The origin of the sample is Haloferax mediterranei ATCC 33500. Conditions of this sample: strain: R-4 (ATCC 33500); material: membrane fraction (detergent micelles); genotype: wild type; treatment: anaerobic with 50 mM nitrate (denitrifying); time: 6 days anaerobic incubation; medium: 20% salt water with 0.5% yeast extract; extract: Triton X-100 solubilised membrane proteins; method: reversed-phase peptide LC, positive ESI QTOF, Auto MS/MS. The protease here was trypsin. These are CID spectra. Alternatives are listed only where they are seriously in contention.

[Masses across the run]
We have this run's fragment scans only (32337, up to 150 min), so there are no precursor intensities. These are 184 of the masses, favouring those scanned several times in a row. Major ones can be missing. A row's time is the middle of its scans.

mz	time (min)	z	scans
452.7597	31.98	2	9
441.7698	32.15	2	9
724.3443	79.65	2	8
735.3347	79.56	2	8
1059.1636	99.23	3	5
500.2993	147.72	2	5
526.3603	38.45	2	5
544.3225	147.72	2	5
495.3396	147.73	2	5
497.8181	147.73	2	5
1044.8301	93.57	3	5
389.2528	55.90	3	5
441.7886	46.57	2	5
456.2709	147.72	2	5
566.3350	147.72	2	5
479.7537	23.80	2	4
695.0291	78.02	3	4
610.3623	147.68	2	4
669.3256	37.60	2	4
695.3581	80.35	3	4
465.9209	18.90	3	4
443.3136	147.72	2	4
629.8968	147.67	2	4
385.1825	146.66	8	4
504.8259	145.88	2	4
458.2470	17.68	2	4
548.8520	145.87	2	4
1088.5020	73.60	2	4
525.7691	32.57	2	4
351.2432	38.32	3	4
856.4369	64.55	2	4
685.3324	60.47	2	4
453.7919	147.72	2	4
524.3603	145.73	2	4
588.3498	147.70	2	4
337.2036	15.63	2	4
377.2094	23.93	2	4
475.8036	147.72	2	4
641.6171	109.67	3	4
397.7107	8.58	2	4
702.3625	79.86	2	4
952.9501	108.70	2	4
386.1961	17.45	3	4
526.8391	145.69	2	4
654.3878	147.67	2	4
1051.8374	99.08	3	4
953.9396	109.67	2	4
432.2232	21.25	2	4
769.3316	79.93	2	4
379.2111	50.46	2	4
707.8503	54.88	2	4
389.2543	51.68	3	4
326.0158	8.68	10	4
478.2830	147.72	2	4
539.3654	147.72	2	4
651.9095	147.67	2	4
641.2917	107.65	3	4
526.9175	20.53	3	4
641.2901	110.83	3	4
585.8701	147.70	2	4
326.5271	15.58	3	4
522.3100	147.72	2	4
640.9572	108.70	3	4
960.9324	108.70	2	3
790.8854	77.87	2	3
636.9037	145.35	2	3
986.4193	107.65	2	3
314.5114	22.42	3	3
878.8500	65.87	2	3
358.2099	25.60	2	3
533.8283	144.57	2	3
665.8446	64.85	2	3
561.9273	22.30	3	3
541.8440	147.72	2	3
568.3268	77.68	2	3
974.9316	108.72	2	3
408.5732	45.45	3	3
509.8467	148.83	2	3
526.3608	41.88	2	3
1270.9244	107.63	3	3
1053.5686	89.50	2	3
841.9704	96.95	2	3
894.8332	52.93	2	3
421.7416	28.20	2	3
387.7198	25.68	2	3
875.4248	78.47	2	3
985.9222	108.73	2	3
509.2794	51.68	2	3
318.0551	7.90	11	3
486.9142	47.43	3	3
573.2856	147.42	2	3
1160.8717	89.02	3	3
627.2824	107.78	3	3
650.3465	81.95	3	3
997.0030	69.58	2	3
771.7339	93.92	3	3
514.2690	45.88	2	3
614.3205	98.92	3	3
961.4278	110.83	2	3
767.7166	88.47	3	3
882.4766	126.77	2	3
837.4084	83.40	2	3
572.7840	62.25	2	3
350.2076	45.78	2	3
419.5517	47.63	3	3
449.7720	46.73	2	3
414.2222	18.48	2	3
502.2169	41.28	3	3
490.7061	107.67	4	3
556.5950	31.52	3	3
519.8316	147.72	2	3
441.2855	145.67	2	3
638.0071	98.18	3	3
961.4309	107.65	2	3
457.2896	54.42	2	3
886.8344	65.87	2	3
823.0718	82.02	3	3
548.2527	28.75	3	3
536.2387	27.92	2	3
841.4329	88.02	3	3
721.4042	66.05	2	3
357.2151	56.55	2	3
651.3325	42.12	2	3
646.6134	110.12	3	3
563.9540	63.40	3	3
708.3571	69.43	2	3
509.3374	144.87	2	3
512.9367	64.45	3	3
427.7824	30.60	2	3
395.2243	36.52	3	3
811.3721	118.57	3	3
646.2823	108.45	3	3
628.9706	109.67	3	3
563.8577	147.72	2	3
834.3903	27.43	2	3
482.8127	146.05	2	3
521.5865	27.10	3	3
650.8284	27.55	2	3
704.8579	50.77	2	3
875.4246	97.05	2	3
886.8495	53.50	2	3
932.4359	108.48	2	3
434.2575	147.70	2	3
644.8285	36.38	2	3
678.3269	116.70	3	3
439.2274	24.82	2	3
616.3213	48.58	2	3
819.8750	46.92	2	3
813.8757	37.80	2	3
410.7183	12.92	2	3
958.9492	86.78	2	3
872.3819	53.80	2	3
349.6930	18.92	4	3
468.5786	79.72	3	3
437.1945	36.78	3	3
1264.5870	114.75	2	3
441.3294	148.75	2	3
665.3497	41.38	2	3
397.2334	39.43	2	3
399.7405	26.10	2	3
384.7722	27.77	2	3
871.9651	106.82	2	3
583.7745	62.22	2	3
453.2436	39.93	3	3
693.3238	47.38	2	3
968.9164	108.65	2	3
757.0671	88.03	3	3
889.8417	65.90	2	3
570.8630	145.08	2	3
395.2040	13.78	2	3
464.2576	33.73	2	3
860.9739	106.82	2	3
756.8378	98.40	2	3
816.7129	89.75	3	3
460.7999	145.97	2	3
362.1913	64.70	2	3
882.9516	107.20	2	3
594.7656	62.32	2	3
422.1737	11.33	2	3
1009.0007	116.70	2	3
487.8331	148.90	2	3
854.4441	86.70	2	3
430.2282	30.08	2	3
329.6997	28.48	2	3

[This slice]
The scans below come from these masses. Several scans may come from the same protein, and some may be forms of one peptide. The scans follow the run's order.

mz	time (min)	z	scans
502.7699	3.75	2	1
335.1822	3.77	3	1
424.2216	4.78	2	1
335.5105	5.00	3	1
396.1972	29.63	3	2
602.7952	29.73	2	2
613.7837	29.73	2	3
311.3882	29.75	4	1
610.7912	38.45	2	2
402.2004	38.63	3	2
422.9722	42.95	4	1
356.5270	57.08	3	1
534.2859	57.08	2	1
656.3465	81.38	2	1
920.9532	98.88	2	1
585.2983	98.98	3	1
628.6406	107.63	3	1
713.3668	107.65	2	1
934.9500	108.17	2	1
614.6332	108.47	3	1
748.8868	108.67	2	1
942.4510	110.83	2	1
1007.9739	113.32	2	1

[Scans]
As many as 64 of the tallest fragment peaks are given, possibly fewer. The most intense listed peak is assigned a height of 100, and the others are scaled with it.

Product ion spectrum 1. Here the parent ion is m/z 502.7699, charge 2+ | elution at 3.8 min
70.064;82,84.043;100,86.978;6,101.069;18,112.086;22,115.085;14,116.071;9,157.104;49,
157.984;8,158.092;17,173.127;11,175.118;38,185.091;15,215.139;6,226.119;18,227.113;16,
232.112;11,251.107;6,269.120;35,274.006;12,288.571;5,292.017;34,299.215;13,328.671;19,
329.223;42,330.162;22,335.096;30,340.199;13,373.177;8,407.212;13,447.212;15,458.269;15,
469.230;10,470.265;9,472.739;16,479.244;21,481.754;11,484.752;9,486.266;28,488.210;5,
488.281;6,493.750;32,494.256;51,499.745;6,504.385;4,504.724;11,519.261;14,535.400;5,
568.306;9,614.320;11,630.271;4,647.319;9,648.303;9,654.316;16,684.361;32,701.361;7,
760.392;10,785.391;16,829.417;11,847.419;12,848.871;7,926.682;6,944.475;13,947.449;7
Assigned peaks: imm. E-H2O (84.04) | imm. R-NH3 (112.09) | y(1)-NH3 (158.09) | y(1) (175.12) | b(2)-NH3 (227.11) | b(3)-NH3 (340.20) | y(3)-NH3 (373.18) | a(4) (458.27) | b(4) (486.27) | p-NH3++ (493.75) | p-NH3++ isotope (494.26) | b(5) (614.32) | y(5) (647.32) | b(6) (701.36) | y(6) (760.39) | b(7) (829.42) | y(7) (847.42)
Candidates:
1. RSIEQSQR at M+1 | 0.99
Source protein: PHA granule-associated protein PhaP (phaP, I3R9Z2)

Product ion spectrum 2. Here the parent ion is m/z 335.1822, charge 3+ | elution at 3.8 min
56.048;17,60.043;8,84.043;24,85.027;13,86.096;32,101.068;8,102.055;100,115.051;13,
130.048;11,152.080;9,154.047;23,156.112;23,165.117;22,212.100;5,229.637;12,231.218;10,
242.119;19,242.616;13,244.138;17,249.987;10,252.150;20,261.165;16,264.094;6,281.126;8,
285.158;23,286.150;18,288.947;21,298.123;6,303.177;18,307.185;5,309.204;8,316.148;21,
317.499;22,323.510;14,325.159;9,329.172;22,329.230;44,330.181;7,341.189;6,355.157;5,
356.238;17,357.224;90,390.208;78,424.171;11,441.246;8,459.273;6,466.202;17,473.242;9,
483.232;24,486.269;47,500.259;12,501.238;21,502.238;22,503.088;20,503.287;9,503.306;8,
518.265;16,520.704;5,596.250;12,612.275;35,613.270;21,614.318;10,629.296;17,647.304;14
Assigned peaks: imm. S (60.04) | imm. E-H2O (84.04) | imm. L/I (86.10) | imm. E (102.06) | b(2) (244.14) | y(2)-NH3 (286.15) | y(2) (303.18) | p-H2O+++ (329.17) | a(3) (329.23) | b(3) (357.22) | y(3) (390.21) | b(4) (486.27) | y(4)-H2O (500.26) | y(4)-NH3 (501.24) | y(4) (518.27) | b(5) (614.32) | y(5)-H2O (629.30) | y(5) (647.30)
Candidates:
1. RSIEQSQR | 0.99
Source protein: PHA granule-associated protein PhaP (phaP, I3R9Z2)

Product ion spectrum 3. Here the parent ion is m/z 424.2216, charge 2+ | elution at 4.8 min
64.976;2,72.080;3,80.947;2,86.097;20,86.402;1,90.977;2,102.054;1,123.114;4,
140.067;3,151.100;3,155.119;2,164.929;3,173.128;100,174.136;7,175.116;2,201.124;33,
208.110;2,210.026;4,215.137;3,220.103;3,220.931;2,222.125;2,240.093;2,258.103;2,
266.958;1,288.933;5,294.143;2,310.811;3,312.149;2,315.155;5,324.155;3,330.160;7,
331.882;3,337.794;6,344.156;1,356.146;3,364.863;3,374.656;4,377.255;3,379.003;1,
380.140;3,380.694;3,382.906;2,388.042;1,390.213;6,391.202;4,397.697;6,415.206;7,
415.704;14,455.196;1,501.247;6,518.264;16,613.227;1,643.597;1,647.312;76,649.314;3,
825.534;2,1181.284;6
Compared with scan 2, the neutral mass is about 156.10 Da lighter. Shared peaks include scan 2's y(3), y(4) and y(5). Shifted by that mass: scan 2's b(3) to 201.12 (b(2) here).
Assigned peaks: imm. L/I (86.10) | imm. E (102.05) | a(2) (173.13) | y(1) (175.12) | b(2) (201.12) | b(3)-H2O (312.15) | y(5)-H2O++ (315.16) | y(5)++ (324.16) | b(3) (330.16) | y(6)++ (380.69) | y(3) (390.21) | p-H2O++ (415.21) | p-NH3++ (415.70) | y(4)-NH3 (501.25) | y(4) (518.26) | y(5) (647.31)
Candidates:
1. SIEQSQR | 0.75
Source protein: PHA granule-associated protein PhaP (phaP, I3R9Z2), if the peptide is right

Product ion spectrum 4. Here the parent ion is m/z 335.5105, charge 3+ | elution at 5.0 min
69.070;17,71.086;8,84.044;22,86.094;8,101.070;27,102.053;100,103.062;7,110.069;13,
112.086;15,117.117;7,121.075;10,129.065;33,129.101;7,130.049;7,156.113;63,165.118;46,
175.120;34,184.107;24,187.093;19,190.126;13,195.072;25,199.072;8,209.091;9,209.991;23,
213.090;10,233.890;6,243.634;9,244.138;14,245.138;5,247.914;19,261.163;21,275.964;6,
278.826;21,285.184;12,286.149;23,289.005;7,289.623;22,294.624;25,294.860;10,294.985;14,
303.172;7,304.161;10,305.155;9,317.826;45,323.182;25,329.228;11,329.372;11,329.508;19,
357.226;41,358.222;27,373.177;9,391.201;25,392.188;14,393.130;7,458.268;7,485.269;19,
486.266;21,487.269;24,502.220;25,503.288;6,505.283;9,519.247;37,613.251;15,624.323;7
Against scan 2, the neutral mass is about 0.98 Da heavier. The peaks in common include scan 2's b(2), b(3) and b(4). Moved by the same mass: that scan's y(2) to 304.16, y(3) to 391.20, y(4) to 519.25.
Assigned peaks: imm. E-H2O (84.04) | imm. L/I (86.09) | imm. Q (101.07) | imm. E (102.05) | imm. R-NH3 (112.09) | y(1) (175.12) | y(3)-H2O++ (187.09) | b(4)++ (243.63) | b(2) (244.14) | y(2)-H2O (286.15) | y(2) (304.16) | a(3) (329.23) | p-H2O+++ (329.51) | b(3) (357.23) | y(3)-H2O (373.18) | y(3) (391.20) | a(4) (458.27) | b(4) (486.27) | y(4)-NH3 (502.22) | y(4) (519.25)
Candidates:
1. RSIEQSQ[Deamidated]R | 0.95
Source protein: PHA granule-associated protein PhaP (phaP, I3R9Z2)

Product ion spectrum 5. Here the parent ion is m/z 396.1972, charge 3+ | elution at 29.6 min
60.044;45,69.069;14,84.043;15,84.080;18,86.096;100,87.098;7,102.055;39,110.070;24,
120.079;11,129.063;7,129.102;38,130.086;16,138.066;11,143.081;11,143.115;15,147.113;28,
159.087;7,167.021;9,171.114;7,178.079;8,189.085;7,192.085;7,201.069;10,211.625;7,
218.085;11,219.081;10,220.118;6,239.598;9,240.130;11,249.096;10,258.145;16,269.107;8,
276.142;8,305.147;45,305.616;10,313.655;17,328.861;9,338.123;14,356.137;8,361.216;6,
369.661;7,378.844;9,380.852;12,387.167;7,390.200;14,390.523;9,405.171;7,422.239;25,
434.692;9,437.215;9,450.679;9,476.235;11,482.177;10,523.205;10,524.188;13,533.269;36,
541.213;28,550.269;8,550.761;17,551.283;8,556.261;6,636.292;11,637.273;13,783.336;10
Assigned peaks: nothing assigned
Candidates: none found

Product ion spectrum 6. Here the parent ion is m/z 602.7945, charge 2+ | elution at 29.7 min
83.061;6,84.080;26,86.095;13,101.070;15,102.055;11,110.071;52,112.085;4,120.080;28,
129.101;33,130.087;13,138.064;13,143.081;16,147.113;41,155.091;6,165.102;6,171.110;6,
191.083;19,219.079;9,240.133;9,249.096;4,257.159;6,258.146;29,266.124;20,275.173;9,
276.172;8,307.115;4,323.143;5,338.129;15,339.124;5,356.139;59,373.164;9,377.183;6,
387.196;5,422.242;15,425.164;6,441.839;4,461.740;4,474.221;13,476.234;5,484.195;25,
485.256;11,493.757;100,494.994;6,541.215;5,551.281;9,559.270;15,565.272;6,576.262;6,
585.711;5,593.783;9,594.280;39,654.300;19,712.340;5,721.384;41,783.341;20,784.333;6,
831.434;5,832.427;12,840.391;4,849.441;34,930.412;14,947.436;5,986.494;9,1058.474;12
Assigned peaks: imm. K-NH3 (84.08) | imm. L/I (86.10) | imm. Q (101.07) | imm. E (102.06) | imm. H (110.07) | imm. F (120.08) | y(1)-H2O (129.10) | y(1)-NH3 (130.09) | y(1) (147.11) | GI internal (171.11) | a(2) (191.08) | b(2) (219.08) | y(2)-H2O (257.16) | y(2)-NH3 (258.15) | HQ internal (266.12) | y(2) (275.17) | HQG internal (323.14) | b(3)-H2O (338.13) | b(3) (356.14) | y(3) (422.24) | b(4) (484.20) | y(8)++ (493.76) | b(5) (541.22) | y(4) (551.28) | y(9)++ (559.27) | p-H2O++ (593.78) | p-NH3++ (594.28) | b(6) (654.30) | y(6) (721.38) | b(7) (783.34) | y(7)-H2O (831.43) | y(7)-NH3 (832.43) | y(7) (849.44) | b(8) (930.41) | y(8) (986.49) | b(9) (1058.47)
Candidates:
1. SMHQGIEFQK | 0.99
Source protein: PHA granule-associated protein PhaP (phaP, I3R9Z2)

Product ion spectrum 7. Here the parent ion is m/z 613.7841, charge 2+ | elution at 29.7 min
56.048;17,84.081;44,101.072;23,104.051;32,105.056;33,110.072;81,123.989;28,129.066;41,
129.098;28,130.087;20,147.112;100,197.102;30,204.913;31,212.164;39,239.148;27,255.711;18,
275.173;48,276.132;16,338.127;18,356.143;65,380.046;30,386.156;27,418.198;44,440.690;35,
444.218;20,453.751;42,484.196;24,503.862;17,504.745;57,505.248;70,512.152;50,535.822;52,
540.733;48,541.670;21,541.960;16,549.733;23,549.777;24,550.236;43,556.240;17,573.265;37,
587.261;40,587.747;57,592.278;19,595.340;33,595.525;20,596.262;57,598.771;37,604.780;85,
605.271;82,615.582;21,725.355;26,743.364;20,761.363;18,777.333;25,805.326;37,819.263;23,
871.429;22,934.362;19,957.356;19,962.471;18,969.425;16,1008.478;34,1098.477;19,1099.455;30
Against scan 6, this peptide measures about 21.98 Da heavier. Shared peaks include scan 6's b(3), b(4), y(1) and y(2). Shifted by that mass: scan 6's b(7) to 805.33, y(4) to 573.27, y(6) to 743.36, y(7) to 871.43, y(8) to 1008.48.
Assigned peaks: imm. K-NH3 (84.08) | imm. Q (101.07) | imm. M (104.05) | imm. H (110.07) | y(1)-NH3 (130.09) | y(1) (147.11) | y(2) (275.17) | b(3)-H2O (338.13) | b(3) (356.14) | b(4) (484.20) | y(8)++ (504.75) | y(8)++ isotope (505.25) | b(9)++ (540.73) | y(4)-NH3 (556.24) | y(4) (573.27) | p-H2O++ (604.78) | p-NH3++ (605.27) | y(6)-H2O (725.36) | y(6) (743.36) | a(7) (777.33) | b(7) (805.33) | y(7) (871.43) | y(8) (1008.48)
Candidates:
1. SMHQGIEFQK + a sodium ion in place of a proton (+21.982 Da) (site open) | 0.90
Source protein: PHA granule-associated protein PhaP (phaP, I3R9Z2)

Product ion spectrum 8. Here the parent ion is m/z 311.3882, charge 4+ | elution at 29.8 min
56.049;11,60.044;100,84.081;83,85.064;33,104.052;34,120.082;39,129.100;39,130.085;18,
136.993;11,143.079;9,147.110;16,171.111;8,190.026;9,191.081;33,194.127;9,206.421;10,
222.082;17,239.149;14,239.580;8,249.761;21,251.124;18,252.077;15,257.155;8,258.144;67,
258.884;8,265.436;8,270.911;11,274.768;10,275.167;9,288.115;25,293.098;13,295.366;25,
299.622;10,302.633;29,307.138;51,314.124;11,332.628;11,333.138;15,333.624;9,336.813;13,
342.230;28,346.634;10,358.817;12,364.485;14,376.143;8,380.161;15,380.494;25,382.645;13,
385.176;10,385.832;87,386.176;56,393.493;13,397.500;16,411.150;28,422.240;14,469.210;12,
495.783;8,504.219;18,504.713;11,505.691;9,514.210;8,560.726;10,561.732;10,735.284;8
Assigned peaks: a(1) (60.04) | imm. M (104.05) | y(1)-H2O (129.10) | y(1)-NH3 (130.09) | y(1) (147.11) | a(2) (191.08) | y(2)-H2O (257.16) | y(2)-NH3 (258.14) | y(2) (275.17) | y(9)+++ (385.83) | b(7)++ (411.15)
Candidates:
1. SMHQGIEFQK plus a potassium ion in place of a proton (+37.956 Da), site not determined | 0.40
Source protein: PHA granule-associated protein PhaP (phaP, I3R9Z2), if the peptide is right

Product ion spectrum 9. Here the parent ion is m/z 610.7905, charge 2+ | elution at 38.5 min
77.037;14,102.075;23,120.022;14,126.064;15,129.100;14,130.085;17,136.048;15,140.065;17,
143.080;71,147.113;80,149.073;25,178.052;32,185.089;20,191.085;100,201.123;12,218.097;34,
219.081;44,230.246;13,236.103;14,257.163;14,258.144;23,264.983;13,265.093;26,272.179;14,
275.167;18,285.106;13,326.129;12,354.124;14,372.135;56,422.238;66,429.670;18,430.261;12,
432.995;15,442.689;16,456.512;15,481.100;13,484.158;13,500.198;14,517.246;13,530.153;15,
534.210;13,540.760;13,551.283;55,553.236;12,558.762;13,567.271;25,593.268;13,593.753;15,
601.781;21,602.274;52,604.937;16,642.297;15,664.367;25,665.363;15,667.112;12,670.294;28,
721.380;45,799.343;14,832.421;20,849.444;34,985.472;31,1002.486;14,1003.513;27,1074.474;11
Against scan 6, the neutral mass is about 15.99 Da heavier. The peaks in common include that scan's y(1), y(2), y(3), y(4), y(6) and y(7). Moved by the same mass: scan 6's b(3) to 372.14, b(4) to 500.20, b(6) to 670.29, b(7) to 799.34, b(9) to 1074.47.
Assigned peaks: y(1)-NH3 (130.09) | y(1) (147.11) | y(2)-H2O (257.16) | y(2)-NH3 (258.14) | y(2) (275.17) | b(3)-H2O (354.12) | b(3) (372.14) | y(3) (422.24) | b(4) (500.20) | y(4) (551.28) | y(9)-NH3++ (558.76) | y(9)++ (567.27) | p-H2O++ (601.78) | p-NH3++ (602.27) | a(6) (642.30) | y(5) (664.37) | b(6) (670.29) | y(6) (721.38) | b(7) (799.34) | y(7)-NH3 (832.42) | y(7) (849.44) | b(9) (1074.47)
Candidates:
1. SM[Oxidation]HQGIEFQK | 0.70
2. SMH[Oxidation]QGIEFQK | 0.30
These differ only in where the modification sits.
Source protein: PHA granule-associated protein PhaP (phaP, I3R9Z2)

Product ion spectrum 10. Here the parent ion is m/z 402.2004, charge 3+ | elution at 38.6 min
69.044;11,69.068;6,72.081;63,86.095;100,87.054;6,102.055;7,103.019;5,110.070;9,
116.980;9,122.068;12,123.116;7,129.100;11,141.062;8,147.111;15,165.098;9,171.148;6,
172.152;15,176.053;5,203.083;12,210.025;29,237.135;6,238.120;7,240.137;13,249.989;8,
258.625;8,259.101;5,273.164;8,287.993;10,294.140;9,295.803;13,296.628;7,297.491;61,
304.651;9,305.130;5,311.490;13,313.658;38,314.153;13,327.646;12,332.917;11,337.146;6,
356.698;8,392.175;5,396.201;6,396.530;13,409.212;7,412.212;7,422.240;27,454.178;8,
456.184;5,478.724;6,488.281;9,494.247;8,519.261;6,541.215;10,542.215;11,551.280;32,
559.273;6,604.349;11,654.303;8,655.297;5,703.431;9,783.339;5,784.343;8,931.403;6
The same neutral mass as scan 6, at another charge, but 9 min later. The peaks in common include scan 6's b(5), b(6), b(7), y(1), y(3), y(4) and y(9)++.
Assigned peaks: imm. L/I (86.10) | imm. E (102.06) | imm. H (110.07) | y(1)-H2O (129.10) | y(1) (147.11) | b(7)++ (392.18) | y(3) (422.24) | b(5) (541.22) | y(4) (551.28) | y(9)++ (559.27) | b(6) (654.30) | b(7) (783.34)
Candidates:
1. SMHQGIEFQK | 0.90
Source protein: PHA granule-associated protein PhaP (phaP, I3R9Z2)

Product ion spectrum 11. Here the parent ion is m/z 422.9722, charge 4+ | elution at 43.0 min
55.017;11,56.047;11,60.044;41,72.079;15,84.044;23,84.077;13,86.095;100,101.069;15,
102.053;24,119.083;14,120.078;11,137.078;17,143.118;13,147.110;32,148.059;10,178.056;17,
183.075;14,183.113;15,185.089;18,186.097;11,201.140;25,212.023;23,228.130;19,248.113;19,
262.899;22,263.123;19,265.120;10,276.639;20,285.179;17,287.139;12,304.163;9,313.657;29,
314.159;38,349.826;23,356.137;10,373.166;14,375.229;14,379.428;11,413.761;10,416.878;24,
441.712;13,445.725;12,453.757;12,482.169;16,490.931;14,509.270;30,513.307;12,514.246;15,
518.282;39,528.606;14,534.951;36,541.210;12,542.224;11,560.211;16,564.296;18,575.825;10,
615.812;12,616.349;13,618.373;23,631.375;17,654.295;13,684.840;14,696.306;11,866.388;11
Compared with scan 6, this peptide measures about 484.29 Da heavier. The peaks in common include that scan's b(3), b(5) and b(6).
Assigned peaks: a(1) (60.04) | imm. V (72.08) | imm. E-H2O (84.04) | imm. L/I (86.10) | imm. Q (101.07) | imm. E (102.05) | imm. F (120.08) | b(3) (356.14) | y(3) (375.23) | y(7)++ (453.76) | y(12)+++ (490.93) | y(8)-H2O++ (509.27) | y(8)++ (518.28) | b(5) (541.21) | y(5) (631.38) | b(6) (654.30)
Candidates:
1. SMHQGIEFQKQVTR | 0.90
Source protein: PHA granule-associated protein PhaP (phaP, I3R9Z2)

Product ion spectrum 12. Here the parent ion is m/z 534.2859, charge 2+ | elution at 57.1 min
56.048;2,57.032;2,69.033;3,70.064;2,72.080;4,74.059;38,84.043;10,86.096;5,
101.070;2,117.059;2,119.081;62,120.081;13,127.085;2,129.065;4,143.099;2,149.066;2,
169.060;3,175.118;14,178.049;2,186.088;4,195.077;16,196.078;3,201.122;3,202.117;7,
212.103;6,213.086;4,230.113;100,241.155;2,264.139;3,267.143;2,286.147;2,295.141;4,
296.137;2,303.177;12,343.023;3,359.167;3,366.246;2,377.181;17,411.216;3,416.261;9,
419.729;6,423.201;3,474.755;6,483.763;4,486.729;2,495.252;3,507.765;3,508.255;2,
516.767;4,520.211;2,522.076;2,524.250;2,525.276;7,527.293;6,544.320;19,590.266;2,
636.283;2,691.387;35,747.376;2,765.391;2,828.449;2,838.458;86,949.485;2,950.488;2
Assigned peaks: a(1) (74.06) | imm. Q-NH3 (84.04) | imm. L/I (86.10) | imm. Q (101.07) | imm. F (120.08) | y(1) (175.12) | a(2) (202.12) | b(2)-H2O (212.10) | b(2)-NH3 (213.09) | b(2) (230.11) | y(2)-NH3 (286.15) | y(2) (303.18) | b(3)-H2O (359.17) | b(3) (377.18) | y(6)-NH3++ (411.22) | y(3) (416.26) | y(6)++ (419.73) | QFF internal (423.20) | y(7)++ (483.76) | b(4) (524.25) | p-H2O++ (525.28) | y(4)-NH3 (527.29) | y(4) (544.32) | y(5) (691.39) | b(6)-H2O (747.38) | b(6) (765.39) | y(6) (838.46) | y(7)-NH3 (949.49) | y(7)-NH3 isotope (950.49)
Candidates:
1. TQFFQLQR | 0.99
Source protein: PHA granule-associated protein PhaP (phaP, I3R9Z2)

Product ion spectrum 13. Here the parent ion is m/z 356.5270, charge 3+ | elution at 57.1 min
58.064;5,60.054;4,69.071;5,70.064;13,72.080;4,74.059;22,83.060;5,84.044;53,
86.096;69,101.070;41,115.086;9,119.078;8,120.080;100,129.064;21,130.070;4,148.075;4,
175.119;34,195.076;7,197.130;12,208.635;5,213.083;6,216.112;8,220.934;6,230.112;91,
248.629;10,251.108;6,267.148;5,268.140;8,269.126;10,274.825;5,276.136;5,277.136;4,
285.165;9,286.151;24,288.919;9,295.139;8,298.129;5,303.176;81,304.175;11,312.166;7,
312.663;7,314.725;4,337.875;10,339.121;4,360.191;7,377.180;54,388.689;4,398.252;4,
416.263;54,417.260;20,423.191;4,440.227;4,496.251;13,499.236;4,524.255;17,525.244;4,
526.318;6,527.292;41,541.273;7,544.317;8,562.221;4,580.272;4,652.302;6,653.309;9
Same neutral mass as scan 12, at another charge and at about the same time. Shared peaks include scan 12's b(2), b(3), b(4), y(1), y(2), y(3) and y(4).
Assigned peaks: a(1) (74.06) | imm. Q-NH3 (84.04) | imm. L/I (86.10) | imm. Q (101.07) | imm. F (120.08) | y(1) (175.12) | y(3)++ (208.64) | b(2)-NH3 (213.08) | b(2) (230.11) | y(2)-H2O (285.17) | y(2)-NH3 (286.15) | y(2) (303.18) | b(3) (377.18) | y(3)-H2O (398.25) | y(3) (416.26) | a(4) (496.25) | b(4) (524.26) | y(4)-NH3 (527.29) | y(4) (544.32) | b(5) (652.30)
Candidates:
1. TQFFQLQR | 0.99
Source protein: PHA granule-associated protein PhaP (phaP, I3R9Z2)

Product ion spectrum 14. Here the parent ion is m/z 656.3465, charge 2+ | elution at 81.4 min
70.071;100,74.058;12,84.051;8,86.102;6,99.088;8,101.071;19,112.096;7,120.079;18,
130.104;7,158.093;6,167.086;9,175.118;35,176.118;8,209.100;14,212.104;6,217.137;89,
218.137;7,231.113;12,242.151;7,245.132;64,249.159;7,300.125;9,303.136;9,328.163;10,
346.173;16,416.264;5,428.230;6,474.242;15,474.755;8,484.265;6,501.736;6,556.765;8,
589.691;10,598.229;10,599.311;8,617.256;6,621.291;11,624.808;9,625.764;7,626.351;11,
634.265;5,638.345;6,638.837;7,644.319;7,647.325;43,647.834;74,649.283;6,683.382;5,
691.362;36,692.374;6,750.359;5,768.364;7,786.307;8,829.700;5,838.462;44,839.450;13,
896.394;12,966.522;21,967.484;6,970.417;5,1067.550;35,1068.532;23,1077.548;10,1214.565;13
Against scan 13, this peptide measures about 244.12 Da heavier. The peaks in common include that scan's y(1) and y(3). Moved by the same mass: that scan's b(2) to 474.24 (b(4) here), b(3) to 621.29 (b(5) here), b(4) to 768.36 (b(6) here).
Assigned peaks: imm. Q (101.07) | imm. F (120.08) | y(1)-NH3 (158.09) | y(1) (175.12) | a(2) (217.14) | a(2) isotope (218.14) | QL internal (242.15) | b(2) (245.13) | b(3)-H2O (328.16) | b(3) (346.17) | y(3) (416.26) | b(4) (474.24) | y(9)-NH3++ (599.31) | b(5) (621.29) | p-NH3++ (647.83) | b(6)-H2O (750.36) | b(6) (768.36) | y(6) (838.46) | y(7) (966.52) | y(8) (1067.55)
Candidates:
1. PFTQFFQLQR | 0.99
Source protein: PHA granule-associated protein PhaP (phaP, I3R9Z2)

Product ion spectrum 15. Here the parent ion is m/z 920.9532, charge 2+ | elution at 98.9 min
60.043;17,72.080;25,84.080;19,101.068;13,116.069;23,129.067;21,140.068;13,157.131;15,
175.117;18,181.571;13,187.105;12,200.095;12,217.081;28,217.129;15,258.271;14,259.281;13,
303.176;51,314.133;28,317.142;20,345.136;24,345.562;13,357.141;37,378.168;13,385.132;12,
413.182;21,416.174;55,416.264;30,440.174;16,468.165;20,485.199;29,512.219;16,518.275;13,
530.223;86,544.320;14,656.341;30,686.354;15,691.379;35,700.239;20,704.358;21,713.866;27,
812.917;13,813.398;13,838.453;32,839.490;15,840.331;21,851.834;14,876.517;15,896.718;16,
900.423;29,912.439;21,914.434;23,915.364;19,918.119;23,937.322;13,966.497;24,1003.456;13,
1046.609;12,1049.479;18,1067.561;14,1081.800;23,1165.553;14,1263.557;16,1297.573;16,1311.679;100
Compared with scan 14, this peptide measures about 529.21 Da heavier. Shared peaks include scan 14's y(1), y(3), y(6) and y(8). Shifted by that mass: that scan's b(4) to 1003.46 (b(9) here), b(6) to 1297.57 (b(11) here).
Assigned peaks: y(1) (175.12) | b(2) (217.08) | y(2) (303.18) | a(3) (317.14) | b(3) (345.14) | b(4) (416.17) | y(3) (416.26) | b(5)-H2O (512.22) | b(5) (530.22) | y(4) (544.32) | y(10)++ (656.34) | y(5) (691.38) | y(11)-H2O++ (704.36) | y(13)++ (812.92) | y(6) (838.45) | p-NH3++ (912.44) | y(7) (966.50) | b(9) (1003.46) | y(8) (1067.56) | b(11) (1297.57) | y(10) (1311.68)
Candidates:
1. SEQANPFTQFFQLQR | 0.99
Source protein: PHA granule-associated protein PhaP (phaP, I3R9Z2)

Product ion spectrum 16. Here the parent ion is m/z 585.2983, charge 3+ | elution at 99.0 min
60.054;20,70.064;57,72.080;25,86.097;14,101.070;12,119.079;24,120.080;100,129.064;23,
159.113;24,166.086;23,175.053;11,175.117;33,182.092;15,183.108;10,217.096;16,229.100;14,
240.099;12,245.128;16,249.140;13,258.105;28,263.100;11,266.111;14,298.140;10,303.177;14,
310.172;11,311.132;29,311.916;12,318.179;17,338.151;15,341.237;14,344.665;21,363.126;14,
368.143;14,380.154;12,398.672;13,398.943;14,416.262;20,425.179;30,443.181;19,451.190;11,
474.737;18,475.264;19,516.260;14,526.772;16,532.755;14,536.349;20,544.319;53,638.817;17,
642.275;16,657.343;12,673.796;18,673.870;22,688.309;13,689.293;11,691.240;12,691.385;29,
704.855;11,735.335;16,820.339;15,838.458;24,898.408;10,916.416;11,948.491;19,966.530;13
Relative to scan 15, this peptide measures about 87.02 Da lighter. The peaks in common include that scan's y(1), y(2), y(3), y(4), y(5) and y(6).
Assigned peaks: imm. P (70.06) | imm. L/I (86.10) | imm. Q (101.07) | imm. F (120.08) | y(1) (175.12) | b(2)-H2O (240.10) | PF internal (245.13) | b(2) (258.11) | y(2) (303.18) | b(3)-H2O (311.13) | y(3) (416.26) | b(4)-H2O (425.18) | b(4) (443.18) | y(4) (544.32) | y(5) (691.39) | y(11)-NH3++ (704.86) | y(6) (838.46) | b(8)-H2O (898.41) | b(8) (916.42) | y(7) (966.53)
Candidates:
1. EQANPFTQFFQLQR | 0.90
Source protein: PHA granule-associated protein PhaP (phaP, I3R9Z2)

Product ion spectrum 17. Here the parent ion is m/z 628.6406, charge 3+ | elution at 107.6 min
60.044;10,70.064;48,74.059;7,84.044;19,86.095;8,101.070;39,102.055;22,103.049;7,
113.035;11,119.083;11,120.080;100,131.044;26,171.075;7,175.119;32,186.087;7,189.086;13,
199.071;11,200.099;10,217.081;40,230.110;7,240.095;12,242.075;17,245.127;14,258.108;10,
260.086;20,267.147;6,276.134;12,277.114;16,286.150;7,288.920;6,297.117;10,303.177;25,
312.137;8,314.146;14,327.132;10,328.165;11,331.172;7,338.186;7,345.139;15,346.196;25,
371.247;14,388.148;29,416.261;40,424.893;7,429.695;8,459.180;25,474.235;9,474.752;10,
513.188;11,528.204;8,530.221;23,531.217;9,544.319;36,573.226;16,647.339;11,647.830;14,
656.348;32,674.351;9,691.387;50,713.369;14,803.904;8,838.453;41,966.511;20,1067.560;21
Compared with scan 15, this peptide measures about 43.01 Da heavier. Shared peaks include that scan's y(2), y(3), y(4), y(5), y(6), y(7), y(8) and y(10)++. Shifted by that mass: scan 15's b(2) to 260.09, b(3) to 388.15, b(4) to 459.18, b(5) to 573.23.
Assigned peaks: imm. S (60.04) | imm. P (70.06) | imm. T (74.06) | imm. E-H2O (84.04) | imm. L/I (86.10) | imm. Q (101.07) | imm. E (102.06) | a(1) (103.05) | imm. F (120.08) | b(1) (131.04) | y(1) (175.12) | AN internal (186.09) | EQ-H2O internal (240.10) | b(2)-H2O (242.08) | PF internal (245.13) | EQ internal (258.11) | b(2) (260.09) | QF internal (276.13) | y(2)-NH3 (286.15) | y(2) (303.18) | QAN internal (314.15) | y(5)++ (346.20) | b(3) (388.15) | y(3) (416.26) | b(4) (459.18) | PFTQ internal (474.24) | y(4) (544.32) | b(5) (573.23) | y(10)-H2O++ (647.34) | y(10)-NH3++ (647.83) | y(10)++ (656.35) | y(5)-NH3 (674.35) | y(5) (691.39) | y(11)++ (713.37) | y(13)-H2O++ (803.90) | y(6) (838.45) | y(7) (966.51) | y(8) (1067.56)
Candidates:
1. [Carbamyl]-SEQANPFTQFFQLQR | 0.80
Source protein: PHA granule-associated protein PhaP (phaP, I3R9Z2), if the peptide is right

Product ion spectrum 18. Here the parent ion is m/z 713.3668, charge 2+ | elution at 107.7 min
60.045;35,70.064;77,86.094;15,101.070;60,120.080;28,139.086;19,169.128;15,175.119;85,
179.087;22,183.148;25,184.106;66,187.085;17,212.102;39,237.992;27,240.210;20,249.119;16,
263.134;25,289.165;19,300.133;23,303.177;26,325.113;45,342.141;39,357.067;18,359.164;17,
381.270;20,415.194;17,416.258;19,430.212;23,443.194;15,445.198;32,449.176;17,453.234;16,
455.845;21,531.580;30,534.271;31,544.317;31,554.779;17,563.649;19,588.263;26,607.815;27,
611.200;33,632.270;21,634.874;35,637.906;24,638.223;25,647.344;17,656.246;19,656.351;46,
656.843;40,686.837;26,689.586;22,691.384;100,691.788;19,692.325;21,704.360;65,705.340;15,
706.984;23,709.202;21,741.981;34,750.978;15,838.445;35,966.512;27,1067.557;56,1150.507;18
Against scan 14, this peptide measures about 114.04 Da heavier. Shared peaks include that scan's y(1), y(3), y(6), y(7) and y(8). Shifted by that mass: that scan's b(2) to 359.16 (b(3) here).
Assigned peaks: imm. P (70.06) | imm. L/I (86.09) | imm. Q (101.07) | imm. F (120.08) | y(1) (175.12) | a(2) (184.11) | b(2) (212.10) | y(2) (303.18) | b(3)-NH3 (342.14) | b(3) (359.16) | y(3) (416.26) | b(4)-NH3 (443.19) | y(4) (544.32) | y(9)++ (607.82) | y(10)-H2O++ (647.34) | y(10)++ (656.35) | y(5) (691.38) | p-H2O++ (704.36) | y(6) (838.45) | y(7) (966.51) | y(8) (1067.56)
Candidates:
1. NPFTQFFQLQR | 0.99
Source protein: PHA granule-associated protein PhaP (phaP, I3R9Z2)

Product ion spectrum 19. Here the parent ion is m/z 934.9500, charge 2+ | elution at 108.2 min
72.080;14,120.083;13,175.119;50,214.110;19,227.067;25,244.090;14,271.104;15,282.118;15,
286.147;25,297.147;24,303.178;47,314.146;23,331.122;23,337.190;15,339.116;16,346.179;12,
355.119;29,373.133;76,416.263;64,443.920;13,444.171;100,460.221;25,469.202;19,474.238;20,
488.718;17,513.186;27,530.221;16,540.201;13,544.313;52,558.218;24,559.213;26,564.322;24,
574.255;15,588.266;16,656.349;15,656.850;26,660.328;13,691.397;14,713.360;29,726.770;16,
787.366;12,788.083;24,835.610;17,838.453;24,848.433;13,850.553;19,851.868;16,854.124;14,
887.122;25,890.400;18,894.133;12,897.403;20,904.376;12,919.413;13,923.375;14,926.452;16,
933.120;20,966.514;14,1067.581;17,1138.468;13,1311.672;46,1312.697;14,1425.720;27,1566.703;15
Against scan 15, the neutral mass is about 27.99 Da heavier. Shared peaks include that scan's y(2), y(3), y(4), y(6), y(7), y(8), y(10) and y(10)++. Shifted by that mass: that scan's b(3) to 373.13, b(4) to 444.17, b(5) to 558.22.
Assigned peaks: imm. F (120.08) | y(1) (175.12) | b(2)-H2O (227.07) | y(2)-NH3 (286.15) | y(2) (303.18) | QAN internal (314.15) | b(3)-H2O (355.12) | b(3) (373.13) | y(3) (416.26) | b(4) (444.17) | NPFT internal (460.22) | a(5) (530.22) | b(5)-H2O (540.20) | y(4) (544.31) | b(5) (558.22) | y(10)++ (656.35) | y(5) (691.40) | y(11)++ (713.36) | y(6) (838.45) | p-NH3++ (926.45) | y(7) (966.51) | y(8) (1067.58) | y(10) (1311.67) | y(11) (1425.72) | b(13) (1566.70)
Candidates:
1. [Formyl]-SEQANPFTQFFQLQR | 0.80
2. S[Formyl]EQANPFTQFFQLQR | 0.10
These differ only in where the modification sits.
Source protein: PHA granule-associated protein PhaP (phaP, I3R9Z2)

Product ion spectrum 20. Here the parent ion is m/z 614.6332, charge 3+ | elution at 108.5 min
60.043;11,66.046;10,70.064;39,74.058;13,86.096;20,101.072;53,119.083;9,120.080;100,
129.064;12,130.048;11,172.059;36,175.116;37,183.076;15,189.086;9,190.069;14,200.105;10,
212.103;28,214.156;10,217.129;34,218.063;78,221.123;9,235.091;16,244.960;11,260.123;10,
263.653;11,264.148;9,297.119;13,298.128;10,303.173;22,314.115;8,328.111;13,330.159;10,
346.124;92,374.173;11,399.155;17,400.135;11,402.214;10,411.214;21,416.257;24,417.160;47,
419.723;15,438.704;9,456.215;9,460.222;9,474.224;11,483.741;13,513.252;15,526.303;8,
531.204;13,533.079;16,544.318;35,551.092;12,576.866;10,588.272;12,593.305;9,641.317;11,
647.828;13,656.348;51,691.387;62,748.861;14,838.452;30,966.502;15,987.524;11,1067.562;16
Assigned peaks: a(1) (60.04) | imm. P (70.06) | imm. L/I (86.10) | imm. Q (101.07) | imm. F (120.08) | y(1) (175.12) | a(2) (189.09) | NP internal (212.10) | y(4)-NH3++ (264.15) | y(2) (303.17) | b(3)-H2O (328.11) | b(3) (346.12) | b(4)-H2O (399.16) | b(4)-NH3 (400.14) | y(6)-NH3++ (411.21) | y(3) (416.26) | b(4) (417.16) | y(4)-H2O (526.30) | b(5) (531.20) | y(4) (544.32) | y(10)-NH3++ (647.83) | y(10)++ (656.35) | y(5) (691.39) | y(6) (838.45) | y(7) (966.50) | y(8) (1067.56)
Candidates:
1. SEQ[Deamidated]ANPFTQFFQLQR | 0.50
Source protein: PHA granule-associated protein PhaP (phaP, I3R9Z2), if the peptide is right

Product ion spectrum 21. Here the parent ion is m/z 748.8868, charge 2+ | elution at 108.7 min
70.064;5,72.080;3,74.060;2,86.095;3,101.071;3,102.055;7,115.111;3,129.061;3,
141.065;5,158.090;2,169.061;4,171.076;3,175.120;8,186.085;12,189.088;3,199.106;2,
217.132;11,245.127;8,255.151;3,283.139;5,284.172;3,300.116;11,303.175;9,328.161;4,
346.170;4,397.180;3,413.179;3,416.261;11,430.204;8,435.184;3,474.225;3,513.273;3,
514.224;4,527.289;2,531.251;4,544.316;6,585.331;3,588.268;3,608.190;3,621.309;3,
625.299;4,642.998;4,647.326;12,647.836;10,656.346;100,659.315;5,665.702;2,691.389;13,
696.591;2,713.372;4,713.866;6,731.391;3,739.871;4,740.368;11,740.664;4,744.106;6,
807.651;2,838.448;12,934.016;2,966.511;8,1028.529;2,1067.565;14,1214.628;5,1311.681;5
Against scan 18, this peptide measures about 71.04 Da heavier. The peaks in common include scan 18's y(2), y(3), y(4), y(5), y(6), y(7), y(8) and y(10)++. Shifted by that mass: scan 18's b(2) to 283.14 (b(3) here), b(3) to 430.20 (b(4) here).
Assigned peaks: imm. P (70.06) | imm. T (74.06) | imm. L/I (86.10) | imm. Q (101.07) | a(2) (158.09) | b(2)-NH3 (169.06) | y(1) (175.12) | b(2) (186.09) | PF-CO internal (217.13) | PF internal (245.13) | b(3) (283.14) | y(2) (303.18) | b(4)-NH3 (413.18) | y(3) (416.26) | b(4) (430.20) | b(5)-NH3 (514.22) | y(4)-NH3 (527.29) | b(5) (531.25) | y(4) (544.32) | y(10)-NH3++ (647.84) | y(10)++ (656.35) | b(6) (659.32) | y(5) (691.39) | y(11)++ (713.37) | p-H2O++ (739.87) | p-NH3++ (740.37) | y(6) (838.45) | y(7) (966.51) | y(8) (1067.57) | y(9) (1214.63) | y(10) (1311.68)
Candidates:
1. ANPFTQFFQLQR | 0.99
Source protein: PHA granule-associated protein PhaP (phaP, I3R9Z2)

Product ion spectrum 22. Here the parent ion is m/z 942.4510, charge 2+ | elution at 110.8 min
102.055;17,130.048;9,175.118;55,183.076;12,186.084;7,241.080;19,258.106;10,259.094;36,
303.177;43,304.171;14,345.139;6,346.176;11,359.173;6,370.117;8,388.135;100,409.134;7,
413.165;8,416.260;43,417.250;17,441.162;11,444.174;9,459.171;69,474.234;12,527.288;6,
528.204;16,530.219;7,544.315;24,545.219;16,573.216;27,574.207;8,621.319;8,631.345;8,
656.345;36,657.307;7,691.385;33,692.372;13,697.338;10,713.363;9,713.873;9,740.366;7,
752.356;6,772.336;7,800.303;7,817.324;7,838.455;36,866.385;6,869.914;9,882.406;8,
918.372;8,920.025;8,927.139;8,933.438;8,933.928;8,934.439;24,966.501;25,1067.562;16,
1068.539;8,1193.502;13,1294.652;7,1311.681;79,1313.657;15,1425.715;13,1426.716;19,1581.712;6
Assigned peaks: imm. E (102.06) | y(1) (175.12) | EQ internal (258.11) | y(2) (303.18) | PFT internal (346.18) | y(3) (416.26) | b(4)-H2O (441.16) | PFTQ internal (474.23) | y(4)-NH3 (527.29) | y(4) (544.32) | b(5) (573.22) | y(10)++ (656.35) | y(5) (691.39) | y(11)++ (713.36) | y(12)-NH3++ (740.37) | b(7)-NH3 (800.30) | y(6) (838.46) | b(8) (918.37) | p-H2O++ (933.44) | p-NH3++ (933.93) | y(7) (966.50) | y(8) (1067.56) | b(10) (1193.50) | y(10)-NH3 (1294.65) | y(10) (1311.68) | y(11) (1425.72) | y(11) isotope (1426.72) | b(13) (1581.71)
Candidates:
1. [Carbamyl]-SEQANPFTQFFQLQR | 0.30
Source protein: PHA granule-associated protein PhaP (phaP, I3R9Z2), if the peptide is right

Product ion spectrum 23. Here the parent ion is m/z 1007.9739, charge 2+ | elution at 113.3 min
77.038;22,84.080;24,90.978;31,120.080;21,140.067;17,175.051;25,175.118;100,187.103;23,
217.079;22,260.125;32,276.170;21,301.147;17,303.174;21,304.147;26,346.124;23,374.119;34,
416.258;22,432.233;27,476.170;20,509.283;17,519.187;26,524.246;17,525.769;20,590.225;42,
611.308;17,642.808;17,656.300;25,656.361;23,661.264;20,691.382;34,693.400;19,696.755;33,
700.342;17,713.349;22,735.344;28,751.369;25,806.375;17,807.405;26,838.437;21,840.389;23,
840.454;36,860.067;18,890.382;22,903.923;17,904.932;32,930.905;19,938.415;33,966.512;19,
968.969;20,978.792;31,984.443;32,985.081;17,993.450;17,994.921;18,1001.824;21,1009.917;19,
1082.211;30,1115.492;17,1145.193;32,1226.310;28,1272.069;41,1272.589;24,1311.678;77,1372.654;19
Against scan 15, the neutral mass is about 174.04 Da heavier. Shared peaks include that scan's y(1), y(2), y(3), y(5), y(6), y(7) and y(10). Moved by the same mass: that scan's b(3) to 519.19 (b(4) here), b(4) to 590.23 (b(5) here).
Assigned peaks: imm. F (120.08) | b(1) (175.05) | y(1) (175.12) | y(2) (303.17) | y(3) (416.26) | b(4) (519.19) | FTQF internal (524.25) | y(8)-NH3++ (525.77) | b(5) (590.23) | y(5) (691.38) | y(6) (838.44) | y(7) (966.51) | y(10) (1311.68)
Candidates:
1. [Carbamyl]-MSEQANPFTQFFQLQR | 0.90
Source protein: PHA granule-associated protein PhaP (phaP, I3R9Z2)

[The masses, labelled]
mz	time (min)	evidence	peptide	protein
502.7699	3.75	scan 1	RSIEQSQR at M+1	phaP
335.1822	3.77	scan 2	RSIEQSQR	phaP
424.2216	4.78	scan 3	SIEQSQR (uncertain)	phaP, if the peptide is right
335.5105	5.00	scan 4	RSIEQSQ[Deamidated]R	phaP
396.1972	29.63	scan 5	unknown	-
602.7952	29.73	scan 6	SMHQGIEFQK	phaP
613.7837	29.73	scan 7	SMHQGIEFQK + a sodium ion in place of a proton (+21.982 Da) (site open)	phaP
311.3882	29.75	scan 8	SMHQGIEFQK + a potassium ion in place of a proton (+37.956 Da) (site open) (only a guess)	phaP, if the peptide is right
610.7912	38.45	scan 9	SM[Oxidation]HQGIEFQK (site uncertain)	phaP
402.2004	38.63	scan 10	SMHQGIEFQK	phaP
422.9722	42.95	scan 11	SMHQGIEFQKQVTR	phaP
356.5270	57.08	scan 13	TQFFQLQR	phaP
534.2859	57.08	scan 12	TQFFQLQR	phaP
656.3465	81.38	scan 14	PFTQFFQLQR	phaP
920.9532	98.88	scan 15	SEQANPFTQFFQLQR	phaP
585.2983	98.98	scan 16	EQANPFTQFFQLQR	phaP
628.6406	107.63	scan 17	[Carbamyl]-SEQANPFTQFFQLQR (uncertain)	phaP, if the peptide is right
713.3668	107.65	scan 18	NPFTQFFQLQR	phaP
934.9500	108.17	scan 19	[Formyl]-SEQANPFTQFFQLQR (site uncertain)	phaP
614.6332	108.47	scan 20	SEQ[Deamidated]ANPFTQFFQLQR (only a guess)	phaP, if the peptide is right
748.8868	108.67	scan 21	ANPFTQFFQLQR	phaP
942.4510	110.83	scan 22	[Carbamyl]-SEQANPFTQFFQLQR (only a guess)	phaP, if the peptide is right
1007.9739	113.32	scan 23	[Carbamyl]-MSEQANPFTQFFQLQR	phaP

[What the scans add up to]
- Scans 1, 2, 4, 6, 7, 9, 10, 11, 12, 13, 14, 15, 16, 18, 19, 21 and 23: 10 peptides of PHA granule-associated protein PhaP (phaP, I3R9Z2). These scans cover residues 1-38 of its 154 residues. Scans 3, 8, 17, 20 and 22 may belong here too.